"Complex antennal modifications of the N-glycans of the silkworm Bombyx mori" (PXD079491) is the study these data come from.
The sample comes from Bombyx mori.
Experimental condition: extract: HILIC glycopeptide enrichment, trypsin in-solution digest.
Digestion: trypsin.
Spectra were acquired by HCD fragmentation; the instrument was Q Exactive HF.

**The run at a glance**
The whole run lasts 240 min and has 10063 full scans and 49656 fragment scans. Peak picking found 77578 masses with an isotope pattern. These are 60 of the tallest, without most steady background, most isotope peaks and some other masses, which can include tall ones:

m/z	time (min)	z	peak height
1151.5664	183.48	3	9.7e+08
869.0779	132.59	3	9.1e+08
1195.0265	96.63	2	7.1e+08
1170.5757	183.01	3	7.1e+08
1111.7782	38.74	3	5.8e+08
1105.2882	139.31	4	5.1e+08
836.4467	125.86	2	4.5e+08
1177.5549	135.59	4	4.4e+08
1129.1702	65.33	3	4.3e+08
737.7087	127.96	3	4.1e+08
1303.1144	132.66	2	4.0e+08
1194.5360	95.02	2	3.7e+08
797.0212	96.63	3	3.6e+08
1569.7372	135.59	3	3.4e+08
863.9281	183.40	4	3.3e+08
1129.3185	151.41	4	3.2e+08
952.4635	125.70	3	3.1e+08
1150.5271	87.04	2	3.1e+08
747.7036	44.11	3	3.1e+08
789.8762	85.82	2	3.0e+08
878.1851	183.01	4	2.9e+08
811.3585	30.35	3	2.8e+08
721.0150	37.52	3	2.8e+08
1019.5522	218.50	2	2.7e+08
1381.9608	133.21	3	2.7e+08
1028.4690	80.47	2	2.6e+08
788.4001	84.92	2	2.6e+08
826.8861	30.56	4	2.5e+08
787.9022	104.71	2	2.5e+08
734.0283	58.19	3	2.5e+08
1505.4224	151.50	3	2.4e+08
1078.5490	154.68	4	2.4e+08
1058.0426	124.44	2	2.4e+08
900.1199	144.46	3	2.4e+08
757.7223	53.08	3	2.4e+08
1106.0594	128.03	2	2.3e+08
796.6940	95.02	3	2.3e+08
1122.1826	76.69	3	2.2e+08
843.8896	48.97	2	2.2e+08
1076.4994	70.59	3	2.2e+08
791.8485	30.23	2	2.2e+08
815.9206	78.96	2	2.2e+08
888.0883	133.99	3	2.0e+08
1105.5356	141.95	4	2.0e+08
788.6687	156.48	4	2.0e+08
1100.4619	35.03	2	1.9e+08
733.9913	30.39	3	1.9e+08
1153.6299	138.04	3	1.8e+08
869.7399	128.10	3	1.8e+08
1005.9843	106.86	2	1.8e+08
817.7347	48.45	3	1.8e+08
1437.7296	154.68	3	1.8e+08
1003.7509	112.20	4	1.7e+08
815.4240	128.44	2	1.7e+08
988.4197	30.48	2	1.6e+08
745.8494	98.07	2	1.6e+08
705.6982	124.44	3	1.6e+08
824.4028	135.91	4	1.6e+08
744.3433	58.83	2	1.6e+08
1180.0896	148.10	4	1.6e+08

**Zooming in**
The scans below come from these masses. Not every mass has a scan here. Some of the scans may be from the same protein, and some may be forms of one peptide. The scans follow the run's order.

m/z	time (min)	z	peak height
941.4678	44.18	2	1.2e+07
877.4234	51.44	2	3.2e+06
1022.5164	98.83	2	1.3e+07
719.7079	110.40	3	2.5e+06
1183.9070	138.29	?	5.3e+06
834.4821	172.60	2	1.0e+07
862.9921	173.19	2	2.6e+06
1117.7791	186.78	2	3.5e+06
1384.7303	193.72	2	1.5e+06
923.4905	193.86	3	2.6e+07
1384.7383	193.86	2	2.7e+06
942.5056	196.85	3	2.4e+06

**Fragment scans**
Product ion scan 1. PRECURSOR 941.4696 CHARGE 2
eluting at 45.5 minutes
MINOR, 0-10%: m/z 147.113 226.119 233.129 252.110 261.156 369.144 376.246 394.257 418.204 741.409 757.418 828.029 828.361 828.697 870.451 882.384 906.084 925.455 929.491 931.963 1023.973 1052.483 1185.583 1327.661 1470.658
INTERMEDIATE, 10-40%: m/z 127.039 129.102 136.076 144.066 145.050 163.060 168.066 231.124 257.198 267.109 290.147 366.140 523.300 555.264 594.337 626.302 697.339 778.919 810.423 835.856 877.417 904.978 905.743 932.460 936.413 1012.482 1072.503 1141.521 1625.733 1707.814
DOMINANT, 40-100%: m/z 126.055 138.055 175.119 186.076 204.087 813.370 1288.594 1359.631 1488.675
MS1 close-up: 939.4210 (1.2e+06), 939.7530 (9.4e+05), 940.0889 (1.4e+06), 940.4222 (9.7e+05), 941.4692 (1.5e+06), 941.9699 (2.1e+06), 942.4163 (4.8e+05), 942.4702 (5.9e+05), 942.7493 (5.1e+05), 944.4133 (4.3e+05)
Peak identities: {"y14²⁺": 813.370, "y12": 1359.631, "y13": 1488.675, "y1": 175.119, "y11": 1288.594, "y10": 1141.521, "y7": 810.423, "y9": 1012.482, "parent-H2O²⁺": 932.460, "HE internal": 267.109, "y15²⁺": 877.417, "y14": 1625.733, "b9": 1072.503, "b2": 257.198, "y6": 697.339, "y4": 555.264, "y5": 626.302, "b5": 594.337, "b15": 1707.814, "b4": 523.300, "y2": 290.147, "b3-H2O": 376.246, "y8": 925.455, "b7": 870.451, "y13-H2O": 1470.658, "y3": 418.204, "b3": 394.257, "b6": 741.409, "b12": 1327.661, "b10": 1185.583}
Proposed sequence: KKHEAFESDLAAHQDR - confident

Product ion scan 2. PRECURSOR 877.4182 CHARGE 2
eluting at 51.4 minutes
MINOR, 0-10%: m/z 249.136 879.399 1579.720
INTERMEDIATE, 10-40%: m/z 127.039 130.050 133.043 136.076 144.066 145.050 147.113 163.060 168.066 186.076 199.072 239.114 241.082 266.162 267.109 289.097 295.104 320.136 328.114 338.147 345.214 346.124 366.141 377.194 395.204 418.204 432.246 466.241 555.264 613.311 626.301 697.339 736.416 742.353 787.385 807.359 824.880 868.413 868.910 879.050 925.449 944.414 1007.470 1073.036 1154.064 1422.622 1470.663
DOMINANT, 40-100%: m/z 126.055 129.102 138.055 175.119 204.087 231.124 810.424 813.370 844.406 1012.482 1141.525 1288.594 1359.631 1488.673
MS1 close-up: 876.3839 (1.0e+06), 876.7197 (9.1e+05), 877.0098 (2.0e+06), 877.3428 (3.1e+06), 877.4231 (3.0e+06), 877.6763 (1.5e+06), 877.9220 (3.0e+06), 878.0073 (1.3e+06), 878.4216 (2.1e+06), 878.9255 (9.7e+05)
Compared with scan 1, this peptide measures about 128.10 Da lighter. The peaks in common include scan 1's y7, y8, y9, y10, y11, y12, y13 and y14²⁺. Moved by the same mass: scan 1's b3 to 266.162 (b2 here), b4 to 395.204 (b3 here), b5 to 466.241 (b4 here), b6 to 613.311 (b5 here), b7 to 742.353 (b6 here).
Peak identities: {"y13": 1488.673, "y12": 1359.631, "y14²⁺": 813.370, "y11": 1288.594, "y7": 810.424, "y1": 175.119, "y9": 1012.482, "y10": 1141.525, "HE internal": 267.109, "b2": 266.162, "parent-NH3²⁺": 868.910, "b3-H2O": 377.194, "y4": 555.264, "y6": 697.339, "y5": 626.301, "b3": 395.204, "parent-H2O²⁺": 868.413, "y13-H2O": 1470.663, "y8": 925.449, "y3": 418.204, "b8": 944.414, "HEA internal": 338.147, "HEA-H2O internal": 320.136, "b4": 466.241, "b6": 742.353, "HE-CO internal": 239.114, "b5": 613.311, "b14": 1579.720, "b2-NH3": 249.136}
Proposed sequence: KHEAFESDLAAHQDR - confident

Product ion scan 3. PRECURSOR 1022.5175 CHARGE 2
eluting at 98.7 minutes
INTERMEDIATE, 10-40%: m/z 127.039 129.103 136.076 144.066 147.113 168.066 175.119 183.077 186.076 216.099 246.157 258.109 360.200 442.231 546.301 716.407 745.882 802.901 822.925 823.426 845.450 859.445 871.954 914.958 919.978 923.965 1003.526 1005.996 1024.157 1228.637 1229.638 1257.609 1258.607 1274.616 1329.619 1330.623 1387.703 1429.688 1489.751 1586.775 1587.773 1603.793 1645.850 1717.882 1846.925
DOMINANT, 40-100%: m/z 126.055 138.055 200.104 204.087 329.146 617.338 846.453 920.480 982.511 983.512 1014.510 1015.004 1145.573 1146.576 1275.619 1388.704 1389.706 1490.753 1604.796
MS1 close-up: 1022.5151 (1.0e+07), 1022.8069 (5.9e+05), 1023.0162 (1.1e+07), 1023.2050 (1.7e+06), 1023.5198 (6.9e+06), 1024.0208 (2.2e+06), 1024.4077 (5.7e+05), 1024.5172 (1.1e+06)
Peak identities: {"b2": 200.104, "b3": 329.146, "y9": 982.511, "y10": 1145.573, "y6": 617.338, "y8": 845.450, "y1": 175.119, "y7": 716.407, "y11": 1274.616, "b2-NH3": 183.077, "imm(Y)": 136.076, "y5": 546.301, "y3": 360.200, "y2": 246.157, "b4": 442.231, "y12": 1387.703}
Proposed sequence: AQELNTLEYHEVASVNAR - confident

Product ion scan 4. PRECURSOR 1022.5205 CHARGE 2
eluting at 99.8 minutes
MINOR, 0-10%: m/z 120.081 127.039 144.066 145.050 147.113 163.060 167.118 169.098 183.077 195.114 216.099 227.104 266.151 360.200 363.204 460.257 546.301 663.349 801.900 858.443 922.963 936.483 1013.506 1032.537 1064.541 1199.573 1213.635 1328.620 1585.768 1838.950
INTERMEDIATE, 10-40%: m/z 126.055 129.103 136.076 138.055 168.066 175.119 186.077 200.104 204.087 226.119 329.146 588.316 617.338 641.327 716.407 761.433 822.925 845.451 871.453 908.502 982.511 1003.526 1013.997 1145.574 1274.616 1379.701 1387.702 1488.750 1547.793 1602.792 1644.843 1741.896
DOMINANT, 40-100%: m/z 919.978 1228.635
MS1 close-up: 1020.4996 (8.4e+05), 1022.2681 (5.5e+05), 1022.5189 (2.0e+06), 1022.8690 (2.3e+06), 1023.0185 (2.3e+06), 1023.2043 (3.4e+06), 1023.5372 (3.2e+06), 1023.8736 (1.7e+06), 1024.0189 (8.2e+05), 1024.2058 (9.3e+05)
The same precursor as scan 3. The peaks in common include that scan's y5, y6, y7, y8, y9, y10, y11 and y12.
Peak identities: {"y11": 1274.616, "y9": 982.511, "y10": 1145.574, "b2": 200.104, "b3": 329.146, "imm(Y)": 136.076, "y8": 845.451, "y12": 1387.702, "y14": 1602.792, "y1": 175.119, "y7": 716.407, "y6": 617.338, "y13": 1488.750, "parent-NH3²⁺": 1013.997, "y5": 546.301, "parent-H2O²⁺": 1013.506, "b2-NH3": 183.077, "b11": 1328.620, "y16²⁺": 922.963, "y14²⁺": 801.900, "y3": 360.200, "y15²⁺": 858.443, "b14": 1585.768, "b10": 1199.573}
Proposed sequence: AQELNTLEYHEVASVNAR - confident

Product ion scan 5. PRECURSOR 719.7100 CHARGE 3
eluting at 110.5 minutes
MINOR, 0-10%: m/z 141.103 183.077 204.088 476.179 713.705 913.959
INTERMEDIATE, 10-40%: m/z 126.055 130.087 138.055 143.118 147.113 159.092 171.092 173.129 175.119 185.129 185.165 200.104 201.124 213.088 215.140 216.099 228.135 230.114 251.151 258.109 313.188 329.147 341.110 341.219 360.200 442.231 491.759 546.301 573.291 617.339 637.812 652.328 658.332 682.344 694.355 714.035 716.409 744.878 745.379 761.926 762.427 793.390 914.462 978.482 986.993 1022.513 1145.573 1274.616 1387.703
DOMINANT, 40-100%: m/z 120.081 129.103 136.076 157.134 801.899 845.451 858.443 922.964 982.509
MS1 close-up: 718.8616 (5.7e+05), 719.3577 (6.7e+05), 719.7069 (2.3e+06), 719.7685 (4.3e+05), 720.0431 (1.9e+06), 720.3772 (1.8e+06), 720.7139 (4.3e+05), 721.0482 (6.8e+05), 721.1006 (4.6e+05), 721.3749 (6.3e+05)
Relative to scan 4, this peptide measures about 113.08 Da heavier. Shared peaks include that scan's y8, y9, y10, y11, y12, y14²⁺, y15²⁺ and y16²⁺. Shifted by that mass: that scan's b2 to 313.188 (b3 here), b3 to 442.231 (b4 here).
Peak identities: {"imm(Y)": 136.076, "y16²⁺": 922.964, "y14²⁺": 801.899, "y8": 845.451, "y15²⁺": 858.443, "a2": 157.134, "y9": 982.509, "b2": 185.129, "y10": 1145.573, "y7": 716.409, "y17²⁺": 986.993, "y6": 617.339, "y11": 1274.616, "y1": 175.119, "y17³⁺": 658.332, "y18²⁺": 1022.513, "b6-NH3": 652.328, "y17-NH3²⁺": 978.482, "AQ internal": 200.104, "b3": 313.188, "y13²⁺ iso1": 745.379, "y13²⁺": 744.878, "QE internal": 258.109, "parent-NH3³⁺": 714.035, "y5": 546.301, "b4": 442.231, "y11²⁺": 637.812, "y12²⁺": 694.355, "y9²⁺": 491.759, "y10²⁺": 573.291, "TL internal": 215.140, "y14-NH3²⁺": 793.390, "AQE internal": 329.147, "y12": 1387.703, "y3": 360.200, "y16-H2O²⁺ iso1": 914.462, "QE-CO internal": 230.114, "NT internal": 216.099, "LN internal": 228.135, "parent-H2O³⁺": 713.705, "y16-H2O²⁺": 913.959}
Proposed sequence: IAQELNTLEYHEVASVNAR - confident

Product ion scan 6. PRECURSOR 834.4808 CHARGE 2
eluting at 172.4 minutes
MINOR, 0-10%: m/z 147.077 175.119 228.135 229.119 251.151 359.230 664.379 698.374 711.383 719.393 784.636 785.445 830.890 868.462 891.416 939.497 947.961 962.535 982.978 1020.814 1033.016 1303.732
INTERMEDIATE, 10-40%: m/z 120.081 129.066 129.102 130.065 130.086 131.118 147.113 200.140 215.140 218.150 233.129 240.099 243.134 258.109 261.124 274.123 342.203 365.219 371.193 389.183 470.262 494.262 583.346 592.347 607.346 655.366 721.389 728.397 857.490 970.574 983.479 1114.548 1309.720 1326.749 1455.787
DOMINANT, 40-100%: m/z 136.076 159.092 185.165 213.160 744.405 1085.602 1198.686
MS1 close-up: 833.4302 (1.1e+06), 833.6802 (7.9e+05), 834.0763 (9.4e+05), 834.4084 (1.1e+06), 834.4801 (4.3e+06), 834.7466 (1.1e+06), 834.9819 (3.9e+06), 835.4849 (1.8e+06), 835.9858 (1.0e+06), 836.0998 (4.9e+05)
Peak identities: {"a2": 185.165, "y9": 1085.602, "b2": 213.160, "y6": 744.405, "y10": 1198.686, "y1-H2O": 129.102, "imm(F)": 120.081, "y1": 147.113, "y7": 857.490, "EQ internal": 258.109, "EQ-H2O internal": 240.099, "y5": 607.346, "y12": 1455.787, "y8": 970.574, "y12²⁺": 728.397, "b3": 342.203, "y2": 218.150, "LEQ internal": 371.193, "y1-NH3": 130.086, "y3": 365.219, "b4": 470.262, "y11": 1326.749, "y4": 494.262, "LE internal": 243.134, "y11-NH3": 1309.720, "y11-NH3²⁺": 655.366, "LE-CO internal": 215.140, "b5": 583.346, "y2-H2O": 200.140, "LH internal": 251.151, "y12-H2O²⁺": 719.393, "b11": 1303.732, "b6": 698.374, "ID internal": 229.119}
Proposed sequence: VLEQIDLLHLEFAK - confident

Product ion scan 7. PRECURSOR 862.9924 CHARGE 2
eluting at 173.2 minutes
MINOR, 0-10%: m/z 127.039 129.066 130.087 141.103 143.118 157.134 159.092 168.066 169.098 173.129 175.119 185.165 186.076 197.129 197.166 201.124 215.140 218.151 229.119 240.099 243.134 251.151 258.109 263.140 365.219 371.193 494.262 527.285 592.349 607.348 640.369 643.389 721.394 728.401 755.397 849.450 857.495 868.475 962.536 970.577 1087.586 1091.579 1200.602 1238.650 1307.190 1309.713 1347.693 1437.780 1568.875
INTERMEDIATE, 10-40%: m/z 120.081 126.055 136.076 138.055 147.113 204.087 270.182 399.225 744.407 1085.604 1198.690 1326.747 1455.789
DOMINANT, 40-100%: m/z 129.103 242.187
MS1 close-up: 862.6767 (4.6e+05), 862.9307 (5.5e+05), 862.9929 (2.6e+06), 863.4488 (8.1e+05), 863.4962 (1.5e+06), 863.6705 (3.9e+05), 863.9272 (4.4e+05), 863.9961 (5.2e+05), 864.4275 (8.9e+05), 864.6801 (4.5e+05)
Against scan 6, this peptide measures about 57.02 Da heavier. Shared peaks include scan 6's y6, y7, y8, y9, y10, y11, y12 and y12²⁺. Moved by the same mass: that scan's b2 to 270.182, b3 to 399.225, b4 to 527.285, b5 to 640.369, b6 to 755.397.
Peak identities: {"a1": 129.103, "a2": 242.187, "y12": 1455.789, "imm(F)": 120.081, "b2": 270.182, "y9": 1085.604, "y6": 744.407, "y10": 1198.690, "b3": 399.225, "y11": 1326.747, "y1": 147.113, "b4": 527.285, "y8": 970.577, "y7": 857.495, "y11-NH3": 1309.713, "y1-NH3": 130.087, "b6": 755.397, "y13": 1568.875, "y5": 607.348, "y2": 218.151, "y2-NH3": 201.124, "LE-CO internal": 215.140, "y4": 494.262, "y3": 365.219, "b7": 868.475, "y12-H2O": 1437.780, "LE internal": 243.134, "b5": 640.369, "EQ internal": 258.109, "EQ-H2O internal": 240.099, "LEQ internal": 371.193, "y12²⁺": 728.401, "LH internal": 251.151, "ID internal": 229.119}
Proposed sequence: (+57.02)-VLEQIDLLHLEFAK - fairly confident

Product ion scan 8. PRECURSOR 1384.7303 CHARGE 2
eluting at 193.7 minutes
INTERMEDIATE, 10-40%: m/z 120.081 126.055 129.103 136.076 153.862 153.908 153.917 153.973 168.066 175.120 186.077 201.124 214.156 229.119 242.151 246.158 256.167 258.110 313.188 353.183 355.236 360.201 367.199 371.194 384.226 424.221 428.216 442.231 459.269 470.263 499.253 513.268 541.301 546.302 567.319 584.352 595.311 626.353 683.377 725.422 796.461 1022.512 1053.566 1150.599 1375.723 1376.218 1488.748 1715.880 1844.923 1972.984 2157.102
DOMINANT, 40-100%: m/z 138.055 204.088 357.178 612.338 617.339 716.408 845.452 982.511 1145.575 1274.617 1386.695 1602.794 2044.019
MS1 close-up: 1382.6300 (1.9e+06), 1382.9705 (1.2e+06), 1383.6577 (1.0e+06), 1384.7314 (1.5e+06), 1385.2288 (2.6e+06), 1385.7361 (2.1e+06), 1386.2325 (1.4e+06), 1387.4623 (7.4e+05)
Against scan 5, the neutral mass is about 611.34 Da heavier. The peaks in common include that scan's y5, y6, y7, y8, y9, y10, y11 and y18²⁺. Shifted by that mass: scan 5's b2 to 796.461 (b8 here), b4 to 1053.566 (b10 here).
Peak identities: {"b3": 357.178, "b6": 612.338, "y10": 1145.575, "y9": 982.511, "y6": 617.339, "y11": 1274.617, "y18": 2044.019, "y14": 1602.794, "y7": 716.408, "y8": 845.452, "b7": 725.422, "y5": 546.302, "b5": 541.301, "y15": 1715.880, "y1": 175.120, "y3": 360.201, "parent-NH3²⁺": 1376.218, "y16": 1844.923, "y13": 1488.748, "b4": 470.263, "b2": 229.119, "imm(Y)": 136.076, "y17": 1972.984, "EQ internal": 258.110, "b8": 796.461, "IAA internal": 256.167, "EQI internal": 371.194, "EQIA internal": 442.231, "b10": 1053.566, "QI internal": 242.151, "y18²⁺": 1022.512, "QIA internal": 313.188, "b6-NH3": 595.311, "y4": 459.269, "y19": 2157.102, "QI-CO internal": 214.156, "a2": 201.124, "parent-H2O²⁺": 1375.723, "EQI-H2O internal": 353.183, "QIAA internal": 384.226, "y2": 246.158}
Proposed sequence: VEQIAAIAQELNTLEYHEVASVNAR - confident

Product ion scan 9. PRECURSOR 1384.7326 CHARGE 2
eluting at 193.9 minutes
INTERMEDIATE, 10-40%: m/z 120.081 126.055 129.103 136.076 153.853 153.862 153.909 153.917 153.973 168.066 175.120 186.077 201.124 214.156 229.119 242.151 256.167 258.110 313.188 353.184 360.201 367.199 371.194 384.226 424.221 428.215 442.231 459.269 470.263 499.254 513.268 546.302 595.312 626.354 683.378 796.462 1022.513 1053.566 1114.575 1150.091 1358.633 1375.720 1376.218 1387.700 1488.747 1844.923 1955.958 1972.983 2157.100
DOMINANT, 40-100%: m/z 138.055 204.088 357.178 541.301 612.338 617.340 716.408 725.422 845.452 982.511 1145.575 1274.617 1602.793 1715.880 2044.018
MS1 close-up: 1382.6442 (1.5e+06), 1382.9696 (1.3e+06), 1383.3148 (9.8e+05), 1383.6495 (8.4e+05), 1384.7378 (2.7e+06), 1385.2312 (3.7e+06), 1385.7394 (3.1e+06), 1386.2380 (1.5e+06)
Same precursor as scan 8 and at about the same time. Shared peaks include that scan's y13, y14, y15, y16, y17, y18, y18²⁺ and y19.
Peak identities: {"b3": 357.178, "b6": 612.338, "y9": 982.511, "y10": 1145.575, "y18": 2044.018, "y6": 617.340, "y11": 1274.617, "y14": 1602.793, "y8": 845.452, "y7": 716.408, "y15": 1715.880, "b5": 541.301, "b7": 725.422, "y5": 546.302, "parent-NH3²⁺": 1376.218, "y1": 175.120, "y16": 1844.923, "y13": 1488.747, "y12": 1387.700, "y17": 1972.983, "y3": 360.201, "b4": 470.263, "b2": 229.119, "imm(Y)": 136.076, "EQ internal": 258.110, "b8": 796.462, "EQIA internal": 442.231, "b10": 1053.566, "QI internal": 242.151, "EQI internal": 371.194, "y18²⁺": 1022.513, "IAA internal": 256.167, "parent-H2O²⁺": 1375.720, "y19": 2157.100, "y20²⁺": 1114.575, "y21²⁺": 1150.091, "b6-NH3": 595.312, "y4": 459.269, "a2": 201.124, "QIA internal": 313.188, "QIAA internal": 384.226, "EQI-H2O internal": 353.184, "y17-NH3": 1955.958, "QI-CO internal": 214.156}
Proposed sequence: VEQIAAIAQELNTLEYHEVASVNAR - confident

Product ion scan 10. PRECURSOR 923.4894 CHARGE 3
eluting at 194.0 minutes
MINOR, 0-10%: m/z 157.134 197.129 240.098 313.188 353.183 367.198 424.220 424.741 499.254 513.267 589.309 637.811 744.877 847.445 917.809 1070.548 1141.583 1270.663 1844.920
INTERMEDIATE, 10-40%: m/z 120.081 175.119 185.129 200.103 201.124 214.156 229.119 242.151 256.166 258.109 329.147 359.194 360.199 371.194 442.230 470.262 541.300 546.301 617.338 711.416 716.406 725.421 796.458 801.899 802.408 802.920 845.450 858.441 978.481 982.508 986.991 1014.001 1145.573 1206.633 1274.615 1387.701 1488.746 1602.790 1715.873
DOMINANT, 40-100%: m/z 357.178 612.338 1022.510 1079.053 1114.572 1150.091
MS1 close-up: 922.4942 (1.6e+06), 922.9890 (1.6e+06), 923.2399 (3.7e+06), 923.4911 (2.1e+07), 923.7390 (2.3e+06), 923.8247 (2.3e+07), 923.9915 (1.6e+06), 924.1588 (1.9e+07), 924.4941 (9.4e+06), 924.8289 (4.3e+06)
Same neutral mass as scan 8, in a different charge state and at about the same time. Recurring here: scan 8's y9, y10, y11, y13, y14, y15, y16 and y18²⁺.
Peak identities: {"y18²⁺": 1022.510, "b3": 357.178, "y21²⁺": 1150.091, "y20²⁺": 1114.572, "y19²⁺": 1079.053, "b6": 612.338, "y9": 982.508, "y17²⁺": 986.991, "y11": 1274.615, "y10": 1145.573, "y8": 845.450, "b2": 229.119, "y14": 1602.790, "b7": 725.421, "y6": 617.338, "b5": 541.300, "y12": 1387.701, "y7": 716.406, "EQ internal": 258.109, "y13": 1488.746, "y15²⁺": 858.441, "b4": 470.262, "a2": 201.124, "y22²⁺": 1206.633, "y14²⁺ iso1": 802.408, "y17-NH3²⁺": 978.481, "IAA internal": 256.166, "y14²⁺": 801.899, "y5": 546.301, "QI-CO internal": 214.156, "EQIA internal": 442.230, "b8": 796.458, "y15": 1715.873, "y18-NH3²⁺": 1014.001, "IA internal": 185.129, "AQ internal": 200.103, "AQE internal": 329.147, "y3": 360.199, "EQI internal": 371.194, "QI internal": 242.151, "y1": 175.119, "y23³⁺": 847.445, "EQ-H2O internal": 240.098, "QIA internal": 313.188, "parent-NH3³⁺": 917.809, "y11²⁺": 637.811, "EQI-H2O internal": 353.183, "y16": 1844.920, "y13²⁺": 744.877, "y19-NH3²⁺": 1070.548, "y21-NH3²⁺": 1141.583, "IA-CO internal": 157.134, "y23²⁺": 1270.663}
Proposed sequence: VEQIAAIAQELNTLEYHEVASVNAR - confident

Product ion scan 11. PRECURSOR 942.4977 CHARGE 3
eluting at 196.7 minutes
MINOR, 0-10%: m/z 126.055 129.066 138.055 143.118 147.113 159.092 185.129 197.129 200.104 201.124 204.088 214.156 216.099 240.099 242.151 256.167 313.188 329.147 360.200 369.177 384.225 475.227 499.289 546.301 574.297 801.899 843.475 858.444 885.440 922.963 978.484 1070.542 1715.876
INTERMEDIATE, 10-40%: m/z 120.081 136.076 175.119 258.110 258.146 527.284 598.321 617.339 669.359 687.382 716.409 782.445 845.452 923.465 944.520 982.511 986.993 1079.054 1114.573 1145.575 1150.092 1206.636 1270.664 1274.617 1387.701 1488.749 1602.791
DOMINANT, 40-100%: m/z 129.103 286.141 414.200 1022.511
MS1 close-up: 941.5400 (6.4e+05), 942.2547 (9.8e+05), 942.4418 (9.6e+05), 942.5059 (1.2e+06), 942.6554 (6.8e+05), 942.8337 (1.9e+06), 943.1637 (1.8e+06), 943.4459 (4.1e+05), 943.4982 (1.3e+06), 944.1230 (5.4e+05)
Against scan 9, this peptide measures about 57.02 Da heavier. Recurring here: scan 9's y11, y12, y13, y14, y15, y18²⁺, y20²⁺ and y21²⁺. Shifted by that mass: that scan's b2 to 286.141, b3 to 414.200, b4 to 527.284, b5 to 598.321, b6 to 669.359.
Peak identities: {"a1": 129.103, "b3": 414.200, "b2": 286.141, "y18²⁺": 1022.511, "a2": 258.146, "b4": 527.284, "y21²⁺": 1150.092, "imm(Y)": 136.076, "b5": 598.321, "y20²⁺": 1114.573, "b6": 669.359, "y19²⁺": 1079.054, "y11": 1274.617, "y10": 1145.575, "y9": 982.511, "y17²⁺": 986.993, "y23²⁺": 1270.664, "y1": 175.119, "y8": 845.452, "y22²⁺": 1206.636, "y6": 617.339, "y14": 1602.791, "y12": 1387.701, "y16²⁺ iso1": 923.465, "y7": 716.409, "y13": 1488.749, "b7": 782.445, "EQ internal": 258.110, "AQ internal": 200.104, "y15²⁺": 858.444, "y17-NH3²⁺": 978.484, "QI internal": 242.151, "y5": 546.301, "QI-CO internal": 214.156, "y16²⁺": 922.963, "QIA internal": 313.188, "y14²⁺": 801.899, "y15": 1715.876, "IA internal": 185.129, "IAA internal": 256.167, "AQE internal": 329.147, "QIAA internal": 384.225, "y3": 360.200, "EQ-H2O internal": 240.099, "a4": 499.289, "NT internal": 216.099, "y19-NH3²⁺": 1070.542}
Proposed sequence: (+57.02)-VEQIAAIAQELNTLEYHEVASVNAR - leaning

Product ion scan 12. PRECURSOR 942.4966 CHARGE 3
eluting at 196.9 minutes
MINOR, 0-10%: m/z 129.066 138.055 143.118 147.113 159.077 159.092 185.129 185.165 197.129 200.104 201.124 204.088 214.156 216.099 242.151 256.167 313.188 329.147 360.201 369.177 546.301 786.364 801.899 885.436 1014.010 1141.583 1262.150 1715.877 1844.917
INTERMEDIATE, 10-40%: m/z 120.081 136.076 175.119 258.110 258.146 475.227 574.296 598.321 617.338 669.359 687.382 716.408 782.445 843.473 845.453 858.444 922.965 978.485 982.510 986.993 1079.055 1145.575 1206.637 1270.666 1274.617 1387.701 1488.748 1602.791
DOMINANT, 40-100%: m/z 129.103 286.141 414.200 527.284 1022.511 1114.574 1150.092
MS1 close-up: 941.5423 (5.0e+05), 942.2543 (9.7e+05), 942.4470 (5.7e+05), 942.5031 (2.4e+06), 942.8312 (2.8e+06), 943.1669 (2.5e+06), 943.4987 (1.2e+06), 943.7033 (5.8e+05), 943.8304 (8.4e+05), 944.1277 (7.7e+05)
Relative to scan 9, the neutral mass is about 57.02 Da heavier. Recurring here: scan 9's y12, y13, y14, y15, y16, y18²⁺, y20²⁺ and y21²⁺. Shifted by that mass: scan 9's b2 to 286.141, b3 to 414.200, b4 to 527.284, b5 to 598.321, b6 to 669.359.
Peak identities: {"a1": 129.103, "b3": 414.200, "y18²⁺": 1022.511, "y21²⁺": 1150.092, "b2": 286.141, "y20²⁺": 1114.574, "b4": 527.284, "imm(Y)": 136.076, "a2": 258.146, "y19²⁺": 1079.055, "b5": 598.321, "b6": 669.359, "y10": 1145.575, "y23²⁺": 1270.666, "y9": 982.510, "y22²⁺": 1206.637, "y11": 1274.617, "y17²⁺": 986.993, "y14": 1602.791, "y8": 845.453, "y6": 617.338, "y1": 175.119, "y12": 1387.701, "y13": 1488.748, "y16²⁺": 922.965, "b7": 782.445, "y7": 716.408, "y15²⁺": 858.444, "y17-NH3²⁺": 978.485, "EQ internal": 258.110, "y15": 1715.877, "QI-CO internal": 214.156, "y14²⁺": 801.899, "y5": 546.301, "QI internal": 242.151, "AQ internal": 200.104, "QIA internal": 313.188, "IAA internal": 256.167, "y16": 1844.917, "y21-NH3²⁺": 1141.583, "AQE internal": 329.147, "y23-NH3²⁺": 1262.150, "IA internal": 185.129, "NT internal": 216.099, "AS internal": 159.077, "y3": 360.201}
Proposed sequence: (+57.02)-VEQIAAIAQELNTLEYHEVASVNAR - leaning

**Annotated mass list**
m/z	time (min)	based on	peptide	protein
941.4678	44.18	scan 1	KKHEAFESDLAAHQDR	Alpha-actinin, sarcomeric (A0A8R1WIL6)
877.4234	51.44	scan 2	KHEAFESDLAAHQDR	Alpha-actinin, sarcomeric (A0A8R1WIL6)
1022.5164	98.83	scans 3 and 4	AQELNTLEYHEVASVNAR	Alpha-actinin, sarcomeric (A0A8R1WIL6)
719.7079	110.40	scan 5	IAQELNTLEYHEVASVNAR	Alpha-actinin, sarcomeric (A0A8R1WIL6)
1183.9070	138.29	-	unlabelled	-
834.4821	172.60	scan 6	VLEQIDLLHLEFAK	Alpha-actinin, sarcomeric (A0A8R1WIL6)
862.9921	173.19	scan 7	(+57.02)-VLEQIDLLHLEFAK	Alpha-actinin, sarcomeric (A0A8R1WIL6)
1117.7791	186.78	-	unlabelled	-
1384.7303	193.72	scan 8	VEQIAAIAQELNTLEYHEVASVNAR	Alpha-actinin, sarcomeric (A0A8R1WIL6)
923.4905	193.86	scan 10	VEQIAAIAQELNTLEYHEVASVNAR	Alpha-actinin, sarcomeric (A0A8R1WIL6)
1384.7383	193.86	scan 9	VEQIAAIAQELNTLEYHEVASVNAR	Alpha-actinin, sarcomeric (A0A8R1WIL6)
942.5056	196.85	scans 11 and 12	(+57.02)-VEQIAAIAQELNTLEYHEVASVNAR (uncertain)	Alpha-actinin, sarcomeric (A0A8R1WIL6), if the peptide is right

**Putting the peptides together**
- Scans 1, 2, 3, 4, 5, 6, 7, 8, 9 and 10: 6 peptides of Alpha-actinin, sarcomeric (A0A8R1WIL6). These scans cover residues 442-482 and 510-523 of its 899 residues. Scans 11 and 12 may belong here too.